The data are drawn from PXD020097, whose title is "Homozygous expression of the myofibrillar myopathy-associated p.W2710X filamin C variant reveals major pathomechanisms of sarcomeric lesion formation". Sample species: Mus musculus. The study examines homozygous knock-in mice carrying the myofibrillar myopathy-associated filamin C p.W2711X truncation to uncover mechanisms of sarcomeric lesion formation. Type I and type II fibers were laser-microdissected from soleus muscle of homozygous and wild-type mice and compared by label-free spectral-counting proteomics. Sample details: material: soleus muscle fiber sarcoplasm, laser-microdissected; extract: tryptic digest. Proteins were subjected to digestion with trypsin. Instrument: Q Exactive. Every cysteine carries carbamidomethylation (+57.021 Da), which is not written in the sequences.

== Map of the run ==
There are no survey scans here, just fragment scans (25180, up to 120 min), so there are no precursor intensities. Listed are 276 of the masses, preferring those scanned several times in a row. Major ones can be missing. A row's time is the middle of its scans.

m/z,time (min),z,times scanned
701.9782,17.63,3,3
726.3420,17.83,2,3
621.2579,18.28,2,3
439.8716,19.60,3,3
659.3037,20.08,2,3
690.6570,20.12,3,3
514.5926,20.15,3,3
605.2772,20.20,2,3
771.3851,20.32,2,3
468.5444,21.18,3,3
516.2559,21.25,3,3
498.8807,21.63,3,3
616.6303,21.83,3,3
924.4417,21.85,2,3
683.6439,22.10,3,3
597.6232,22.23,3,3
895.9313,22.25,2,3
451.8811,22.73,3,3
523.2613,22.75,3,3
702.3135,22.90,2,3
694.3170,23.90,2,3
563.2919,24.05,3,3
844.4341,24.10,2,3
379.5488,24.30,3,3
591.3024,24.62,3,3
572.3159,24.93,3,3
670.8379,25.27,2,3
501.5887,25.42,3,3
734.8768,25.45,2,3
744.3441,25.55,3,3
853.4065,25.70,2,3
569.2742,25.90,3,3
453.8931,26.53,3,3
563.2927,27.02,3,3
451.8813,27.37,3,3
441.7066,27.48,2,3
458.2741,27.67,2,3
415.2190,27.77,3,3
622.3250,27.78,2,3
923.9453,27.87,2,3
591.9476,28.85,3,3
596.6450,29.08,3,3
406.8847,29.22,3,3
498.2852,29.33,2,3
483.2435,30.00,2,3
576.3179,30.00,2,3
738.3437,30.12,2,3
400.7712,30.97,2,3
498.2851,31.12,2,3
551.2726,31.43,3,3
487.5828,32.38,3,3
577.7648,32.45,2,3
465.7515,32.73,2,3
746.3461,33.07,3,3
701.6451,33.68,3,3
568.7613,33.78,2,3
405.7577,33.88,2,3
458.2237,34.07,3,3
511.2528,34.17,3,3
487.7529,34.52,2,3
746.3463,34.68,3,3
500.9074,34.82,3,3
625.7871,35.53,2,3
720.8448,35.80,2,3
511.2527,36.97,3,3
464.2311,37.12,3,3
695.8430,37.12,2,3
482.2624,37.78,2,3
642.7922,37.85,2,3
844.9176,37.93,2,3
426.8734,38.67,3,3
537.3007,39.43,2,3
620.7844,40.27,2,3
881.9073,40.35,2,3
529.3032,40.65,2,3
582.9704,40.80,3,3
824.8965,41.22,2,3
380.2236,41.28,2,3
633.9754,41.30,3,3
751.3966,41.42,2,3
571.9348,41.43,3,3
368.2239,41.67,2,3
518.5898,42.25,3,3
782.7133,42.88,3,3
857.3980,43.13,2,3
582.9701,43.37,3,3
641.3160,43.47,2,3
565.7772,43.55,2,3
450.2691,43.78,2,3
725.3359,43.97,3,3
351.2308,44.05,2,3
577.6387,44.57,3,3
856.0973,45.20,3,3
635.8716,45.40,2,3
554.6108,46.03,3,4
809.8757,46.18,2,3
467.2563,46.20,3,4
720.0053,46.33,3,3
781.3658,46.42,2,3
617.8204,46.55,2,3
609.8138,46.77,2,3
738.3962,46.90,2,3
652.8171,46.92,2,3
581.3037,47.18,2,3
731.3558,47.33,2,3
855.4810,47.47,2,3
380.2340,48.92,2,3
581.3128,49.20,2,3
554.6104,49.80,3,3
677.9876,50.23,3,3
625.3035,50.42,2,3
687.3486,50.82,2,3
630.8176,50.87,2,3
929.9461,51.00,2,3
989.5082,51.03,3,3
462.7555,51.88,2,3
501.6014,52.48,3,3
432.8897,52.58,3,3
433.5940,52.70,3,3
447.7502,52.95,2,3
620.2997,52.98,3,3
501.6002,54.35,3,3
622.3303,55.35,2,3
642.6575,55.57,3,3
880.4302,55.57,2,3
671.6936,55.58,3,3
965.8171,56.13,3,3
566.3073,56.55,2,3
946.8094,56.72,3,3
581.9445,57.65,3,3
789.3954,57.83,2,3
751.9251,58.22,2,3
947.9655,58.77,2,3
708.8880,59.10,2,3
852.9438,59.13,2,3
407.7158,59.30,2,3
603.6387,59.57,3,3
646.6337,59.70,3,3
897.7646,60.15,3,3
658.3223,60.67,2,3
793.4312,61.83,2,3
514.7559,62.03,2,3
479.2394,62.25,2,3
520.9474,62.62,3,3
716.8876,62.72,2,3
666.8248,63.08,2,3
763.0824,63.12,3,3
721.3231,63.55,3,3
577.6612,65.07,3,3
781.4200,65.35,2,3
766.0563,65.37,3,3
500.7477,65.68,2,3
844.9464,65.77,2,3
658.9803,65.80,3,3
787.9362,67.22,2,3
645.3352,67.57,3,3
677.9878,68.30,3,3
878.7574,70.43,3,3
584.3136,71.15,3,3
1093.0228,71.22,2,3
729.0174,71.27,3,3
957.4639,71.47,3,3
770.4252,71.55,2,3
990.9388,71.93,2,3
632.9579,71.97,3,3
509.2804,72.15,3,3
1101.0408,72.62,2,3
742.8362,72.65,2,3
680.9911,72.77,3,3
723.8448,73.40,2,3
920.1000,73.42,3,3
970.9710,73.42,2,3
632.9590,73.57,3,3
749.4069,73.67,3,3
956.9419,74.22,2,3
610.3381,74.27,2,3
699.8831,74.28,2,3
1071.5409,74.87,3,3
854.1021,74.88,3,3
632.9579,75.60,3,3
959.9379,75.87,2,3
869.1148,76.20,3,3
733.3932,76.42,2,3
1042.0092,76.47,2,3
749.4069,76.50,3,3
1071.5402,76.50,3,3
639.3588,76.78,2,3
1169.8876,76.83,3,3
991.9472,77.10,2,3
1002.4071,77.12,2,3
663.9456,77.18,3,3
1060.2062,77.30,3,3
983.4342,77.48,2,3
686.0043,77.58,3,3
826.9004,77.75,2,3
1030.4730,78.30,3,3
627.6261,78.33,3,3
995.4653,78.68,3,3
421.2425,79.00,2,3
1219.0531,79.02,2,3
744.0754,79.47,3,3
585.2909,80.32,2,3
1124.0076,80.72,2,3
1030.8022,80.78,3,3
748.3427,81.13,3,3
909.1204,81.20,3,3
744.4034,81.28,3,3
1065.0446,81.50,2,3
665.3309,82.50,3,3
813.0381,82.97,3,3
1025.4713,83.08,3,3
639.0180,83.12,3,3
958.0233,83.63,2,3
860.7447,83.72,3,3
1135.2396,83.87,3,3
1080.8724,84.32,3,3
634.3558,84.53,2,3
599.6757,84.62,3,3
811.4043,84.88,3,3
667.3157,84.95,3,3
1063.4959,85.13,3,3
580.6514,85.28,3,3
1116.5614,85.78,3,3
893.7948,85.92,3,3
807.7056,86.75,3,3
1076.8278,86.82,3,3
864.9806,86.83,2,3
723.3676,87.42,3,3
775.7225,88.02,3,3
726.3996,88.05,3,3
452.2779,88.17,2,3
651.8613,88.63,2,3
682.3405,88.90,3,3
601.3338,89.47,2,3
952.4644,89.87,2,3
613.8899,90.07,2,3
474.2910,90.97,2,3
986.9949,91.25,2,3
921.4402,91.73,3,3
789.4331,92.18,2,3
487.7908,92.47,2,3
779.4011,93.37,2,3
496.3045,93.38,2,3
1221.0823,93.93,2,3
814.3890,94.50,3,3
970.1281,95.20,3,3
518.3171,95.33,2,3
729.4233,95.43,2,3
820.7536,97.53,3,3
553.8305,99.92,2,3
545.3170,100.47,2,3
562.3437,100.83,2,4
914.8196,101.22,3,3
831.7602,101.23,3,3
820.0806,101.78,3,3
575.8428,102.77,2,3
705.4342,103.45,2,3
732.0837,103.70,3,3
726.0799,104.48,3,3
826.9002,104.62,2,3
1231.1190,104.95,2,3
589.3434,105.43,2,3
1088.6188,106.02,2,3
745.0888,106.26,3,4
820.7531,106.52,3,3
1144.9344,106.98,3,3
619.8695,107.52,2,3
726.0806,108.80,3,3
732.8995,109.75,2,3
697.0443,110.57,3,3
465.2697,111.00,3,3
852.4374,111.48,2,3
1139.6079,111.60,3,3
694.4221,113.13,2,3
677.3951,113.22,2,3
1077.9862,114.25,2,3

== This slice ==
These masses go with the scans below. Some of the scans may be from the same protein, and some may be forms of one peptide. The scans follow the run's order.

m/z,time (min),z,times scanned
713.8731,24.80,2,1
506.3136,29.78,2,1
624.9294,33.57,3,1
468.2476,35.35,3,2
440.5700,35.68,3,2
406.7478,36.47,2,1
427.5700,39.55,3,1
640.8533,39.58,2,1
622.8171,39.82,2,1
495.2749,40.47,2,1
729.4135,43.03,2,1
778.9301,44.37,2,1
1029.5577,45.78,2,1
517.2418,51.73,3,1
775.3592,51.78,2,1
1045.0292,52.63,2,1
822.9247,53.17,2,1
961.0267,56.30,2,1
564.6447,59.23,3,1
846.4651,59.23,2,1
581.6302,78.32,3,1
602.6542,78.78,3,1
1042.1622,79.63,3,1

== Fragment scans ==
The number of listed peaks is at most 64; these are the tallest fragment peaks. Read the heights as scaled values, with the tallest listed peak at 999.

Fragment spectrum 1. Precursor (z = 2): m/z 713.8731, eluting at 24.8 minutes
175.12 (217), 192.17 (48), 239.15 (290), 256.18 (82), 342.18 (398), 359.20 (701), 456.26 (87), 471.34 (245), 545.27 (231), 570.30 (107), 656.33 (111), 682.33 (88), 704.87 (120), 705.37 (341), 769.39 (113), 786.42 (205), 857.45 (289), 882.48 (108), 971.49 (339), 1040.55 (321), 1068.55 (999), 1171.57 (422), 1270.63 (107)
Peaks accounted for: 175.12 (y1); 359.20 (y3); 545.27 (y5); 786.42 (y8); 857.45 (y9); 971.49 (y10); 1171.57 (y12); 256.18 (b2); 456.26 (b4); 570.30 (b5); 769.39 (b8); 882.48 (b9); 1068.55 (b11); 342.18 (y3-NH3); 239.15 (b2-NH3); 1040.55 (a11); 704.87 (parent-H2O^2+); 705.37 (parent-NH3^2+)
Possible sequences:
1. VRAENAAGIGEPSR 99%

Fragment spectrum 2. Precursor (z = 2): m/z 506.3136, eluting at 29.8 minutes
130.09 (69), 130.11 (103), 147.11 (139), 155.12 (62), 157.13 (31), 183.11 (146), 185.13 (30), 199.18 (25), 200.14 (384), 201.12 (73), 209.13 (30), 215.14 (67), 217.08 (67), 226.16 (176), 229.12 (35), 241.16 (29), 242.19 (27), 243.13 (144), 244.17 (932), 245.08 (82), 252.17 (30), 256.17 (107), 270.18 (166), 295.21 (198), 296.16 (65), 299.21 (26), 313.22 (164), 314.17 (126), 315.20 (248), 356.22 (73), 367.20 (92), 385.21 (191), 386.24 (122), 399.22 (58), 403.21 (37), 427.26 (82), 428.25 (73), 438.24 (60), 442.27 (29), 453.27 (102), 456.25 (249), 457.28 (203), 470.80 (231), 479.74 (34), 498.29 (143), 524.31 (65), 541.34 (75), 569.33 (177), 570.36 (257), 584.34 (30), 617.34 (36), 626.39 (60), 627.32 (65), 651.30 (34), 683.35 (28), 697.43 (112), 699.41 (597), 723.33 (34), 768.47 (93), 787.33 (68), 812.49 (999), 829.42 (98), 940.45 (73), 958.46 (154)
Peaks accounted for: 147.11 (y1); 244.17 (y2); 315.20 (y3); 386.24 (y4); 457.28 (y5); 570.36 (y6); 699.41 (y7); 812.49 (y8); 470.80 (y9^2+); 200.14 (b2); 313.22 (b3); 442.27 (b4); 626.39 (b6); 697.43 (b7); 768.47 (b8); 130.09 (y1-NH3); 226.16 (y2-H2O); 183.11 (b2-NH3); 295.21 (b3-H2O); 157.13 (internal LA-CO); 185.13 (internal LA); 215.14 (internal LE-CO); 242.19 (internal KL); 243.13 (internal LE); 256.17 (internal LAA); 296.16 (internal ELA-H2O); 314.17 (internal ELA); 356.22 (internal LEL); 385.21 (internal ELAA); 427.26 (internal LELA)
Possible sequences:
1. AKLELAAAPK 99%

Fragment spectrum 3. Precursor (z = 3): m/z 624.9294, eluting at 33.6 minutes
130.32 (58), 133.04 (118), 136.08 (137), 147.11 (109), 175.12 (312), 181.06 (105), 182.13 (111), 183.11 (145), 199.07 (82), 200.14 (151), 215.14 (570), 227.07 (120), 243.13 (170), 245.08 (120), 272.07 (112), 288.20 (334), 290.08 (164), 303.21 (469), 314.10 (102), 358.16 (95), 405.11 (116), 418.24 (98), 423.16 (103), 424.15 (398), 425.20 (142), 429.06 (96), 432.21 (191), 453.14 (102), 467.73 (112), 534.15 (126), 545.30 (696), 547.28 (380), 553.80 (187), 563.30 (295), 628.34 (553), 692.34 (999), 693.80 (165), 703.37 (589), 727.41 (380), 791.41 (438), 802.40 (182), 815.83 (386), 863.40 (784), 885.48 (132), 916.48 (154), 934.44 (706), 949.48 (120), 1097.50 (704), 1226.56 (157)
Peaks accounted for: 147.11 (y1); 303.21 (y2); 418.24 (y3); 547.28 (y4); 703.37 (y6); 863.40 (y7); 432.21 (y7^2+); 934.44 (y8); 467.73 (y8^2+); 1097.50 (y9); 1226.56 (y10); 693.80 (y11^2+); 815.83 (y13^2+); 243.13 (b2); 358.16 (b3); 628.34 (y5-H2O); 215.14 (a2); 227.07 (internal ED-H2O); 245.08 (internal ED); 272.07 (internal EC-H2O); 290.08 (internal EC); 405.11 (internal DEC); 453.14 (internal CEY); 534.15 (internal EDEC); 133.04 (imm C(cam)); 136.08 (imm Y)
Possible sequences:
1. LEDECEYACGVEDRK 99%

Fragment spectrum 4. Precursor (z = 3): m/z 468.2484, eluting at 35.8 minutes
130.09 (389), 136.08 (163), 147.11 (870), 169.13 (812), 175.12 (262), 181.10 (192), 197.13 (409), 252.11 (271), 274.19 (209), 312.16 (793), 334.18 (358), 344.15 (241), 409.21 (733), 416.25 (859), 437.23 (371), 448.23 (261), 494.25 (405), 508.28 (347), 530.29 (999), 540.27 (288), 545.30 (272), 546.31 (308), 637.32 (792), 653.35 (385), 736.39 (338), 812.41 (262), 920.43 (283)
Peaks accounted for: 147.11 (y1); 416.25 (y4); 530.29 (y5); 334.18 (y6^2+); 448.23 (y8^2+); 653.35 (y12^2+); 409.21 (b4); 508.28 (b5); 637.32 (b6); 736.39 (b7); 437.23 (b8^2+); 494.25 (b9^2+); 130.09 (y1-NH3); 169.13 (internal PV-CO); 197.13 (internal PV); 252.11 (internal HN); 312.16 (internal PVD); 344.15 (internal DVE); 540.27 (internal PVDVE)
Possible sequences:
1. PPVDVEVHNPTAK 99%

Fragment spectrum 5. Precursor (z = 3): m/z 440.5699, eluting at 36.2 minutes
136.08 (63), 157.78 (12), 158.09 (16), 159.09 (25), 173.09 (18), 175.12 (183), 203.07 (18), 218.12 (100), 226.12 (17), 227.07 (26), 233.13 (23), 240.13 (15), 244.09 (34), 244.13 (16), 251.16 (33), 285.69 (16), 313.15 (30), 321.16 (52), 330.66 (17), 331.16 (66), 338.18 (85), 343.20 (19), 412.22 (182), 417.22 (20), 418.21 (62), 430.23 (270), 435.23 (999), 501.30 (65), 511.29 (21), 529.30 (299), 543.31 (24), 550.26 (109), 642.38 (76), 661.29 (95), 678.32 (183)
Peaks accounted for: 175.12 (y1); 338.18 (y2); 435.23 (y3); 218.12 (y3^2+); 550.26 (y4); 678.32 (y5); 203.07 (b2); 331.16 (b3); 430.23 (b4); 529.30 (b5); 642.38 (b6); 158.09 (y1-NH3); 321.16 (y2-NH3); 417.22 (y3-H2O); 418.21 (y3-NH3); 661.29 (y5-NH3); 330.66 (y5-H2O^2+); 313.15 (b3-H2O); 412.22 (b4-H2O); 511.29 (b5-H2O); 501.30 (a5); 244.09 (internal QD); 244.13 (internal DK); 343.20 (internal DKV); 136.08 (imm Y)
Possible sequences:
1. SDKVVIQDPYR 99%

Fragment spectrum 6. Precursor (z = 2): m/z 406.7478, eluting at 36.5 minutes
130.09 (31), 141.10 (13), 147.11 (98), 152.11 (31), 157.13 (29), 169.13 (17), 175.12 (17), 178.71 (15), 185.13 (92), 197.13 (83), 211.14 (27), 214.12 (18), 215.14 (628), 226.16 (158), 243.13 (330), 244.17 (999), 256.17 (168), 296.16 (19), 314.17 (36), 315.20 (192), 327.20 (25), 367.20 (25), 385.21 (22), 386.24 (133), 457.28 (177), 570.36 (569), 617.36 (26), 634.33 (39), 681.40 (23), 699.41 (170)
Relative to scan 2, this peptide measures about 199.13 Da lighter. Shared peaks include scan 2's y1, y2, y3, y4, y5, y6 and y7. Shifted by that mass: scan 2's b4 to 243.13 (b2 here).
Peaks accounted for: 147.11 (y1); 244.17 (y2); 315.20 (y3); 386.24 (y4); 457.28 (y5); 570.36 (y6); 699.41 (y7); 243.13 (b2); 130.09 (y1-NH3); 226.16 (y2-H2O); 681.40 (y7-H2O); 215.14 (a2); 157.13 (internal LA-CO); 185.13 (internal LA); 214.12 (internal AAA); 256.17 (internal LAA); 296.16 (internal ELA-H2O); 314.17 (internal ELA); 327.20 (internal LAAA); 385.21 (internal ELAA)
Possible sequences:
1. LELAAAPK 99%

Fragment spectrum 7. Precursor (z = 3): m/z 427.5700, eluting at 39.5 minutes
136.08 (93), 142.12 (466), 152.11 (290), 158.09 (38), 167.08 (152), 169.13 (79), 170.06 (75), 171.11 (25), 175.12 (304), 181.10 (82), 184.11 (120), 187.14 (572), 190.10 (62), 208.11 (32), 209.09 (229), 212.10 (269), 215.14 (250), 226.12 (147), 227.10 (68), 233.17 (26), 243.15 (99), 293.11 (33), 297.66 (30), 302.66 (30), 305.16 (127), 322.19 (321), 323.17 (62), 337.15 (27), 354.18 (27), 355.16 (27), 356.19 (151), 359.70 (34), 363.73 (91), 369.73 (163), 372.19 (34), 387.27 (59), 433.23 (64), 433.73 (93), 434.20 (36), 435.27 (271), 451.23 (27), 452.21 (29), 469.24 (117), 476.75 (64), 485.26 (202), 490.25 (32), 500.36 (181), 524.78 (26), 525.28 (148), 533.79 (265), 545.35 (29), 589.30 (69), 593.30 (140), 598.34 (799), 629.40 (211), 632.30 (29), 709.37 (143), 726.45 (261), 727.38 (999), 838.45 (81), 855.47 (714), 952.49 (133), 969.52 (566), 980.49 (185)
Peaks accounted for: 175.12 (y1); 322.19 (y2); 435.27 (y3); 598.34 (y4); 727.38 (y5); 855.47 (y6); 969.52 (y7); 485.26 (y7^2+); 533.79 (y8^2+); 356.19 (y8^3+); 215.14 (b2); 158.09 (y1-NH3); 305.16 (y2-NH3); 709.37 (y5-H2O); 838.45 (y6-NH3); 952.49 (y7-NH3); 476.75 (y7-NH3^2+); 524.78 (y8-H2O^2+); 525.28 (y8-NH3^2+); 187.14 (a2); 184.11 (internal PN-CO); 212.10 (internal PN); 243.15 (internal NK); 293.11 (internal EY); 354.18 (internal NKE-H2O); 372.19 (internal NKE); 469.24 (internal PNKE); 632.30 (internal PNKEY); 136.08 (imm Y)
Possible sequences:
1. LTPNKEYIFR 99%

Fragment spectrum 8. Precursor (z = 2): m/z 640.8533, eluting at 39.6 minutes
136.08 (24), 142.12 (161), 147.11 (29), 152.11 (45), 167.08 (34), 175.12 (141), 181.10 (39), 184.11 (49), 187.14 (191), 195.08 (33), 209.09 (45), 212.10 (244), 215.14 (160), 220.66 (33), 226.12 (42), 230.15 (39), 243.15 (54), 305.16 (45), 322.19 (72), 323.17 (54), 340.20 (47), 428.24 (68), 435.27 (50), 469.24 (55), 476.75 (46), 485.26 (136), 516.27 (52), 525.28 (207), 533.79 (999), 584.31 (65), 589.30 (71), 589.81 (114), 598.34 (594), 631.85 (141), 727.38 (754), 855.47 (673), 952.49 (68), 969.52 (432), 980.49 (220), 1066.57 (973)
Same neutral mass as scan 7, in a different charge state and at about the same time. Shared peaks include scan 7's y2, y3, y4, y5, y6, y7, y7^2+ and y8^2+.
Peaks accounted for: 175.12 (y1); 322.19 (y2); 435.27 (y3); 598.34 (y4); 727.38 (y5); 855.47 (y6); 428.24 (y6^2+); 969.52 (y7); 485.26 (y7^2+); 1066.57 (y8); 533.79 (y8^2+); 584.31 (y9^2+); 215.14 (b2); 305.16 (y2-NH3); 952.49 (y7-NH3); 476.75 (y7-NH3^2+); 525.28 (y8-NH3^2+); 187.14 (a2); 631.85 (parent-H2O^2+); 184.11 (internal PN-CO); 212.10 (internal PN); 243.15 (internal NK); 340.20 (internal PNK); 469.24 (internal PNKE); 136.08 (imm Y)
Possible sequences:
1. LTPNKEYIFR 99%

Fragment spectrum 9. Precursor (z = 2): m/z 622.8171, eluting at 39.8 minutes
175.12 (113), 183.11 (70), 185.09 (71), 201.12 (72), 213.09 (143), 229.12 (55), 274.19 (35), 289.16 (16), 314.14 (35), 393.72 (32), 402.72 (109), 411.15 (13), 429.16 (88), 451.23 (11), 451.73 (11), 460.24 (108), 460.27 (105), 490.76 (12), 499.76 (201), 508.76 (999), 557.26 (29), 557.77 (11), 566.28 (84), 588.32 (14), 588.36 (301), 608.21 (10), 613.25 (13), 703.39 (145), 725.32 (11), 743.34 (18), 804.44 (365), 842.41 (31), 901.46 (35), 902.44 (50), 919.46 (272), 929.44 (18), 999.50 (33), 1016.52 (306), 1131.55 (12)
Peaks accounted for: 175.12 (y1); 274.19 (y2); 460.27 (y3); 588.36 (y4); 703.39 (y5); 804.44 (y6); 402.72 (y6^2+); 919.46 (y7); 460.24 (y7^2+); 1016.52 (y8); 508.76 (y8^2+); 1131.55 (y9); 566.28 (y9^2+); 229.12 (b2); 393.72 (y6-H2O^2+); 901.46 (y7-H2O); 902.44 (y7-NH3); 451.23 (y7-H2O^2+); 999.50 (y8-NH3); 499.76 (y8-H2O^2+); 201.12 (a2); 185.09 (internal DP-CO); 213.09 (internal DP); 314.14 (internal PDT); 429.16 (internal DPDT); 557.26 (internal PDTDK); 743.34 (internal PDTDKW); 451.73 (y7-H2O^2+ M+1)
Possible sequences:
1. LDPDTDKWVR 99%

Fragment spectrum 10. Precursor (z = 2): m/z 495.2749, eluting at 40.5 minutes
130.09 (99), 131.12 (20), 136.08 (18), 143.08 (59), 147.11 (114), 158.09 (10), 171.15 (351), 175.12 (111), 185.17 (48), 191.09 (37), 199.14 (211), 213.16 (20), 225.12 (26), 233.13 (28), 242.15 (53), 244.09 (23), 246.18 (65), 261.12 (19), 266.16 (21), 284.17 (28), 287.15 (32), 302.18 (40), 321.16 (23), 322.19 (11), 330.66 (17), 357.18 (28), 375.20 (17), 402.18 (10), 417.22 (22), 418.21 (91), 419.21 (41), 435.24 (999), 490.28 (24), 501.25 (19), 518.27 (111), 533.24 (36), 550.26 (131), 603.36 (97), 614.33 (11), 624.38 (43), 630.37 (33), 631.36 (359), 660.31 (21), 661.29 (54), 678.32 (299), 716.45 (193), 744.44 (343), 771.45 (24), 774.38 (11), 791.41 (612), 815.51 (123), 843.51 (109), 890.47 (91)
Relative to scan 5, this peptide measures about 330.15 Da lighter. The peaks in common include scan 5's y1, y3, y4 and y5. Shifted by that mass: that scan's b5 to 199.14 (b2 here).
Peaks accounted for: 175.12 (y1); 435.24 (y3); 550.26 (y4); 678.32 (y5); 791.41 (y6); 890.47 (y7); 199.14 (b2); 158.09 (y1-NH3); 321.16 (y2-NH3); 417.22 (y3-H2O); 418.21 (y3-NH3); 533.24 (y4-NH3); 660.31 (y5-H2O); 661.29 (y5-NH3); 330.66 (y5-H2O^2+); 774.38 (y6-NH3); 171.15 (a2); 185.17 (internal VI-CO); 213.16 (internal VI); 233.13 (internal PY-CO); 242.15 (internal IQ); 244.09 (internal QD); 261.12 (internal PY); 357.18 (internal IQD); 136.08 (imm Y)
Possible sequences:
1. VVIQDPYR 99%
Likely interfering peptide: FRDVIIVK (2+, m/z 495.31): 147.11 (y1); 246.18 (y2); 419.21 (b3); 518.27 (b4); 631.36 (b5); 744.44 (b6); 843.51 (b7)

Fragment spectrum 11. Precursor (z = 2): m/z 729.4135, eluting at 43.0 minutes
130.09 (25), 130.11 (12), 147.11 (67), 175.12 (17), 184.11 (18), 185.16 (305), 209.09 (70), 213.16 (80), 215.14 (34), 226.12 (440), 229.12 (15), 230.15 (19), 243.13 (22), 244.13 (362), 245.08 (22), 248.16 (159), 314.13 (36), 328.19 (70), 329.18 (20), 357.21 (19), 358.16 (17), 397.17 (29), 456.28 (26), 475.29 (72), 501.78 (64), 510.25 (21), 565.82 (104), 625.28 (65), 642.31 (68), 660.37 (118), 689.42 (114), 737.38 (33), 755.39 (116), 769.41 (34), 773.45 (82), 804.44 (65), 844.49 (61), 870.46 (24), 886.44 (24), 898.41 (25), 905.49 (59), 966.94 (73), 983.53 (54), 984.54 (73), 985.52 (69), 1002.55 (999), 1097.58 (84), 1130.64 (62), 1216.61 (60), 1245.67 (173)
Peaks accounted for: 147.11 (y1); 248.16 (y2); 475.29 (y4); 689.42 (y6); 804.44 (y7); 905.49 (y8); 1002.55 (y9); 501.78 (y9^2+); 1130.64 (y10); 565.82 (y10^2+); 1245.67 (y11); 213.16 (b2); 328.19 (b3); 456.28 (b4); 769.41 (b7); 870.46 (b8); 983.53 (b9); 1097.58 (b10); 130.09 (y1-NH3); 230.15 (y2-H2O); 984.54 (y9-H2O); 985.52 (y9-NH3); 185.16 (a2); 215.14 (internal TL); 229.12 (internal ID); 244.13 (internal DK); 314.13 (internal PTD); 329.18 (internal TLN); 357.21 (internal IDK); 642.31 (internal PTDTLN)
Possible sequences:
1. VIDKPTDTLNITK 99%

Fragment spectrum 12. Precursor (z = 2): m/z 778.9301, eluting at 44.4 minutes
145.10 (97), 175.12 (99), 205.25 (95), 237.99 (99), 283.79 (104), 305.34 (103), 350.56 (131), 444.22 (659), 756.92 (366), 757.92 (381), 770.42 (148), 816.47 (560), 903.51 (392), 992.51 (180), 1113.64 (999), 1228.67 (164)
Peaks accounted for: 175.12 (y1); 816.47 (y8); 903.51 (y9); 1113.64 (y11); 1228.67 (y12); 444.22 (b4); 992.51 (b10); 145.10 (a2); 770.42 (parent-NH3^2+)
Possible sequences:
1. TARDPISPPGPPVPR 90%

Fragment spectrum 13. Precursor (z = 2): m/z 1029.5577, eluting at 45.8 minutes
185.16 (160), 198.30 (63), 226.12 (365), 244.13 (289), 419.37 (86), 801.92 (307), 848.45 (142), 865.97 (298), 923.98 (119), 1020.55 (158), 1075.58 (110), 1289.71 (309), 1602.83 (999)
Compared with scan 11, this peptide measures about 600.29 Da heavier. Shifted by that mass, divided by the ion's charge: that scan's y2 to 848.45 (y7 here), y4 to 1075.58 (y9 here), y6 to 1289.71 (y11 here), y9 to 1602.83 (y14 here), y9^2+ to 801.92 (y14^2+ here).
Peaks accounted for: 848.45 (y7); 1075.58 (y9); 1289.71 (y11); 1602.83 (y14); 801.92 (y14^2+); 865.97 (y15^2+); 185.16 (a2); 1020.55 (parent-H2O^2+); 244.13 (internal DK)
Possible sequences:
1. VIDKPTDTLNITKEEVSR 90%

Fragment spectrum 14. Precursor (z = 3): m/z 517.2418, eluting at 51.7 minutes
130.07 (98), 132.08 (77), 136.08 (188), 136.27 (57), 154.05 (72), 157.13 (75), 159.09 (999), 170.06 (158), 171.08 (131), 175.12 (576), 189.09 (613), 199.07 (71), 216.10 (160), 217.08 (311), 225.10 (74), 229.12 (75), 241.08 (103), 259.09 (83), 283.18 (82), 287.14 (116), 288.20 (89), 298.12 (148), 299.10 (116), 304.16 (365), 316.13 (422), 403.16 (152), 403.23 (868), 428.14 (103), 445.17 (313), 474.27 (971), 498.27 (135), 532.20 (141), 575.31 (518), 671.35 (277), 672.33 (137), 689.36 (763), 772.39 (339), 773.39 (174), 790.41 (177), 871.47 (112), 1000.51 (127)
Peaks accounted for: 175.12 (y1); 304.16 (y2); 403.23 (y3); 474.27 (y4); 575.31 (y5); 689.36 (y6); 790.41 (y7); 217.08 (b2); 403.16 (b3); 532.20 (b4); 287.14 (y2-NH3); 671.35 (y6-H2O); 672.33 (y6-NH3); 772.39 (y7-H2O); 871.47 (y8-H2O); 1000.51 (y9-H2O); 199.07 (b2-H2O); 189.09 (a2); 229.12 (internal EV); 241.08 (internal EE-H2O); 259.09 (internal EE); 298.12 (internal EW-H2O); 316.13 (internal EW); 445.17 (internal EWE); 159.09 (imm W)
Possible sequences:
1. SEWEEVTNTAVER 99%

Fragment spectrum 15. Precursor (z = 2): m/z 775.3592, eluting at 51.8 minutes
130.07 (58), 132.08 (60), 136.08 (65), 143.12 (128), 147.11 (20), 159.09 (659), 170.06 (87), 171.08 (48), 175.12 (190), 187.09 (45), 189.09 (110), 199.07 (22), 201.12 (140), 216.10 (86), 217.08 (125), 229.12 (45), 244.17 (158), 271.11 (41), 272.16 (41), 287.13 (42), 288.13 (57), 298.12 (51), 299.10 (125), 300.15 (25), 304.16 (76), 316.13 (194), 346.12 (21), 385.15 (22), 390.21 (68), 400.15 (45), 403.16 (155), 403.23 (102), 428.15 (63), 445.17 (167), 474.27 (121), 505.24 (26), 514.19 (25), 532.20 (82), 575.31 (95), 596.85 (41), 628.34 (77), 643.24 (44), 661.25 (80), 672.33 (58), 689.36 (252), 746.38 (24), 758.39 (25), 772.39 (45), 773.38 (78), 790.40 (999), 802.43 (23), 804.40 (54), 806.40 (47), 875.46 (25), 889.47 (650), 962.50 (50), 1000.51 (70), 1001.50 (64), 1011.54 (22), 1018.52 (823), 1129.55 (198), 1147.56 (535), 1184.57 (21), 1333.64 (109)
The same neutral mass as scan 14, in a different charge state and at about the same time. Recurring here: scan 14's b4, y1, y2, y3, y4, y5, y6 and y7.
Peaks accounted for: 175.12 (y1); 304.16 (y2); 403.23 (y3); 474.27 (y4); 575.31 (y5); 689.36 (y6); 790.40 (y7); 889.47 (y8); 1018.52 (y9); 1147.56 (y10); 1333.64 (y11); 217.08 (b2); 403.16 (b3); 532.20 (b4); 661.25 (b5); 287.13 (y2-NH3); 672.33 (y6-NH3); 772.39 (y7-H2O); 773.38 (y7-NH3); 1000.51 (y9-H2O); 1001.50 (y9-NH3); 1129.55 (y10-H2O); 199.07 (b2-H2O); 385.15 (b3-H2O); 514.19 (b4-H2O); 643.24 (b5-H2O); 189.09 (a2); 201.12 (internal VT); 229.12 (internal EV); 272.16 (internal TAV); 288.13 (internal EW-CO); 298.12 (internal EW-H2O); 300.15 (internal AVE); 316.13 (internal EW); 445.17 (internal EWE); 159.09 (imm W)
Possible sequences:
1. SEWEEVTNTAVER 99%

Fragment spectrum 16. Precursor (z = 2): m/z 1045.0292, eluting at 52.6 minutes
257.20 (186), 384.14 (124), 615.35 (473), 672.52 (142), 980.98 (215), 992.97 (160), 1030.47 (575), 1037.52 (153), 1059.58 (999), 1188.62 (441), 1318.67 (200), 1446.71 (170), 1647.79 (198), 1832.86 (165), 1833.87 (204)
Peaks accounted for: 615.35 (y5); 1059.58 (y9); 1188.62 (y10); 1446.71 (y12); 1832.86 (y16); 980.98 (y17^2+); 257.20 (b2); 1030.47 (b9); 1833.87 (y16 M+1)
Possible sequences:
1. KKGEAEEEEPFSLPLTER 90%

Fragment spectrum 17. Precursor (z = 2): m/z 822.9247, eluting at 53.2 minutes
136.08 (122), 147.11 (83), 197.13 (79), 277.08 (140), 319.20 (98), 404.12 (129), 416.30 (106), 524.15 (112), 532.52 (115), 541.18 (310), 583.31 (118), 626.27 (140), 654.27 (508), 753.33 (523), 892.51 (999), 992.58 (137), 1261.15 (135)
Peaks accounted for: 147.11 (y1); 319.20 (y3); 583.31 (y5); 892.51 (y8); 404.12 (b3); 541.18 (b4); 654.27 (b5); 753.33 (b6); 524.15 (b4-NH3); 626.27 (a5); 197.13 (internal VP); 136.08 (imm Y)
Possible sequences:
1. CNEHLVPVLTYTAK 99%

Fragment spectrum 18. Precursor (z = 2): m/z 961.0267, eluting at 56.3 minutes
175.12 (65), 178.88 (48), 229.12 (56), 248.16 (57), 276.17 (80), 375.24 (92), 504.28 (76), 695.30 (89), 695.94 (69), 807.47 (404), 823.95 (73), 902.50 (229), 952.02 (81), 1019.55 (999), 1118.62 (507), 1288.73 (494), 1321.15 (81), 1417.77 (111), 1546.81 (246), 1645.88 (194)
Peaks accounted for: 175.12 (y1); 807.47 (y6); 1019.55 (y8); 1118.62 (y9); 1288.73 (y11); 1417.77 (y12); 1546.81 (y13); 1645.88 (y14); 276.17 (b2); 375.24 (b3); 504.28 (b4); 902.50 (b8); 952.02 (parent-H2O^2+); 229.12 (internal VE)
Possible sequences:
1. FKVEEGIVPDKEYVLR 99%

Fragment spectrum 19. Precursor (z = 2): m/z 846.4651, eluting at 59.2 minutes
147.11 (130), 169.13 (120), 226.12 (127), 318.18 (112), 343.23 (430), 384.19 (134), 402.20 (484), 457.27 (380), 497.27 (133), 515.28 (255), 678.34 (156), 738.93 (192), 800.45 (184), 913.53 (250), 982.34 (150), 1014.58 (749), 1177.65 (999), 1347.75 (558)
Peaks accounted for: 147.11 (y1); 343.23 (y3); 457.27 (y4); 800.45 (y7); 913.53 (y8); 1014.58 (y9); 1177.65 (y10); 1347.75 (y12); 402.20 (b4); 515.28 (b5); 678.34 (b6); 497.27 (b9^2+); 384.19 (b4-H2O)
Possible sequences:
1. TDKGIYTLTLENPVK 99%

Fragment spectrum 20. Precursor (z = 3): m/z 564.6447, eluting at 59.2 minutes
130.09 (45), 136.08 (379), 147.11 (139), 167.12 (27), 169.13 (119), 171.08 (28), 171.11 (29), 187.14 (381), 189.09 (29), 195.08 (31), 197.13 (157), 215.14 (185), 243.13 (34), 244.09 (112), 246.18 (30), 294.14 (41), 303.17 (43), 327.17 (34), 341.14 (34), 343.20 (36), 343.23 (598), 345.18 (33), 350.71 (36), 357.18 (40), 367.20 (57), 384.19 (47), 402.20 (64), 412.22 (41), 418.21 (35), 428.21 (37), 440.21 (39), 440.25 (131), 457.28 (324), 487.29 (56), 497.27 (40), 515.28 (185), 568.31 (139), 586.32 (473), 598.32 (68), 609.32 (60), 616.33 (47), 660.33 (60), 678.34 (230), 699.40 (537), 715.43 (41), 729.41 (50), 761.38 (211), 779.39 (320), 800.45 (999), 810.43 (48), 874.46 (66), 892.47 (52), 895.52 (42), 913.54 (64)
The same neutral mass as scan 19, in a different charge state and at about the same time. Recurring here: that scan's b5, b6, b9^2+, y1, y3, y4, y7 and y8.
Peaks accounted for: 147.11 (y1); 246.18 (y2); 343.23 (y3); 457.28 (y4); 586.32 (y5); 699.40 (y6); 800.45 (y7); 913.54 (y8); 345.18 (b3); 402.20 (b4); 515.28 (b5); 678.34 (b6); 779.39 (b7); 892.47 (b8); 497.27 (b9^2+); 130.09 (y1-NH3); 440.25 (y4-NH3); 568.31 (y5-H2O); 895.52 (y8-H2O); 729.41 (y13-H2O^2+); 327.17 (b3-H2O); 384.19 (b4-H2O); 660.33 (b6-H2O); 761.38 (b7-H2O); 874.46 (b8-H2O); 609.32 (b11-H2O^2+); 189.09 (a2); 487.29 (a5); 169.13 (internal PV-CO); 171.11 (internal GI); 187.14 (internal TL-CO); 197.13 (internal PV); 215.14 (internal TL); 243.13 (internal LE); 244.09 (internal EN); 341.14 (internal ENP); 357.18 (internal LEN); 440.21 (internal ENPV); 136.08 (imm Y)
Possible sequences:
1. TDKGIYTLTLENPVK 99%

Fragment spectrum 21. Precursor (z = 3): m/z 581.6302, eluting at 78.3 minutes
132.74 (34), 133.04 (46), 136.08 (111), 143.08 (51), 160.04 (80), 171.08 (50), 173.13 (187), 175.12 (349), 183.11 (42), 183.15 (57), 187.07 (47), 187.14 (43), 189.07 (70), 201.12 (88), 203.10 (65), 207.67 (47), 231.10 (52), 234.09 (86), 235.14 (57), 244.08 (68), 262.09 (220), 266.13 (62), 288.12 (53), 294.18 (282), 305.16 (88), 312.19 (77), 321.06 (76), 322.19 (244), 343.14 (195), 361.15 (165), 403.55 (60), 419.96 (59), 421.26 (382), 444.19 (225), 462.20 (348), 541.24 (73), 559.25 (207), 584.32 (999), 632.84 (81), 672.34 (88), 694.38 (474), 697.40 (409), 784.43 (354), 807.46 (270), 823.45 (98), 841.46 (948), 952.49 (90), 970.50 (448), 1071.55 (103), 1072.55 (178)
Peaks accounted for: 175.12 (y1); 322.19 (y2); 421.26 (y3); 584.32 (y4); 697.40 (y5); 784.43 (y6); 841.46 (y7); 970.50 (y8); 1071.55 (y9); 262.09 (b2); 361.15 (b3); 462.20 (b4); 559.25 (b5); 672.34 (b6); 305.16 (y2-NH3); 823.45 (y7-H2O); 952.49 (y8-H2O); 244.08 (b2-H2O); 343.14 (b3-H2O); 444.19 (b4-H2O); 541.24 (b5-H2O); 133.04 (a1); 234.09 (a2); 173.13 (internal TV-CO); 183.11 (internal TV-H2O); 187.07 (internal EG); 201.12 (internal TV); 203.10 (internal TE-CO); 231.10 (internal TE); 288.12 (internal TEG); 294.18 (internal TPL-H2O); 312.19 (internal TPL); 136.08 (imm Y)
Possible sequences:
1. CTVTPLTEGSLYVFR 99%

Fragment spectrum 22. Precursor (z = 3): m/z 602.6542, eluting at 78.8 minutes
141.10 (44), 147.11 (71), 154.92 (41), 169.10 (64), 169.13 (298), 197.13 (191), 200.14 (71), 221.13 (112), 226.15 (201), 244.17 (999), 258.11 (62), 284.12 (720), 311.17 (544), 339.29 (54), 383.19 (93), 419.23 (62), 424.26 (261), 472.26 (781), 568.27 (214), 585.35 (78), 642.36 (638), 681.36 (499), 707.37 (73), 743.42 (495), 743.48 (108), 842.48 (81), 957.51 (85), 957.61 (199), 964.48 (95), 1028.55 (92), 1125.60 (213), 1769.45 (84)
Peaks accounted for: 147.11 (y1); 244.17 (y2); 472.26 (y4); 585.35 (y5); 642.36 (y6); 743.42 (y7); 842.48 (y8); 957.51 (y9); 1028.55 (y10); 1125.60 (y11); 258.11 (b3); 568.27 (b6); 681.36 (b7); 964.48 (b10); 226.15 (y2-H2O); 141.10 (internal PA-CO); 169.10 (internal PA); 169.13 (internal PV-CO); 197.13 (internal PV); 284.12 (internal GEP); 311.17 (internal PVN); 383.19 (internal GEPV); 424.26 (internal PVNI)
Possible sequences:
1. AGEPVNIPADVTGLPMPK 99%

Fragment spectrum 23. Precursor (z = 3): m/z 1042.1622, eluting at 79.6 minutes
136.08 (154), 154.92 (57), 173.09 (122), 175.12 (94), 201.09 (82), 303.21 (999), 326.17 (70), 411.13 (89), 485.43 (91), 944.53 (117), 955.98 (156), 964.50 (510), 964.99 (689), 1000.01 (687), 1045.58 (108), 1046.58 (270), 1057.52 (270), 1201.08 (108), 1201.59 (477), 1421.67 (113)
Peaks accounted for: 175.12 (y1); 303.21 (y2); 944.53 (y7); 1045.58 (y8); 964.50 (y17^2+); 1000.01 (y18^2+); 1057.52 (y19^2+); 1201.08 (y21^2+); 201.09 (b2); 955.98 (y17-NH3^2+); 173.09 (a2); 326.17 (internal PLD); 411.13 (internal SCY); 136.08 (imm Y); 964.99 (y17^2+ M+1)
Possible sequences:
1. AESCYLTWDAPLDNGGSEITHYIIDKR 90%

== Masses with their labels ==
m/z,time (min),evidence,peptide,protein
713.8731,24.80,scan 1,VRAENAAGIGEPSR,Ttn
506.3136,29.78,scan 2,AKLELAAAPK,Ttn
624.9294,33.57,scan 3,LEDECEYACGVEDRK,Ttn
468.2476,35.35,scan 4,PPVDVEVHNPTAK,Ttn
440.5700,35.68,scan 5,SDKVVIQDPYR,Ttn
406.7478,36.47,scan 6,LELAAAPK,Ttn
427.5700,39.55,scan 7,LTPNKEYIFR,Ttn
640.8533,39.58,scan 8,LTPNKEYIFR,Ttn
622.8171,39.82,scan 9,LDPDTDKWVR,Ttn
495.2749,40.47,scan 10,VVIQDPYR,Ttn
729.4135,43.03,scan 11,VIDKPTDTLNITK,Ttn
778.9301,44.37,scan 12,TARDPISPPGPPVPR,Ttn
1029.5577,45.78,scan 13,VIDKPTDTLNITKEEVSR,Ttn
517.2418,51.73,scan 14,SEWEEVTNTAVER,Ttn
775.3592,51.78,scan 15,SEWEEVTNTAVER,Ttn
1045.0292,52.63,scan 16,KKGEAEEEEPFSLPLTER,Ttn
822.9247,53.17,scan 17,CNEHLVPVLTYTAK,Ttn
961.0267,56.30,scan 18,FKVEEGIVPDKEYVLR,Ttn
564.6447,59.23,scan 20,TDKGIYTLTLENPVK,Ttn
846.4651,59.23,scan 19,TDKGIYTLTLENPVK,Ttn
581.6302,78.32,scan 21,CTVTPLTEGSLYVFR,Ttn
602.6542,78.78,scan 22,AGEPVNIPADVTGLPMPK,Ttn
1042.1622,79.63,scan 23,AESCYLTWDAPLDNGGSEITHYIIDKR,Ttn

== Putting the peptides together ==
- Scans 1, 2, 3, 4, 5, 6, 7, 8, 9, 10, 11, 12, 13, 14, 15, 16, 17, 18, 19, 20, 21, 22 and 23: 20 peptides of Titin (Ttn, A2ASS6). These scans cover residues 14675-14689, 14781-14790, 15249-15263, 15636-15645, 15711-15720, 15931-15945, 16133-16148, 16371-16383, 16418-16431, 16443-16456, 16525-16542, 16784-16798, 17201-17218, 17227-17244, 17300-17326, 17333-17345 and 17376-17386 of its 35213 residues.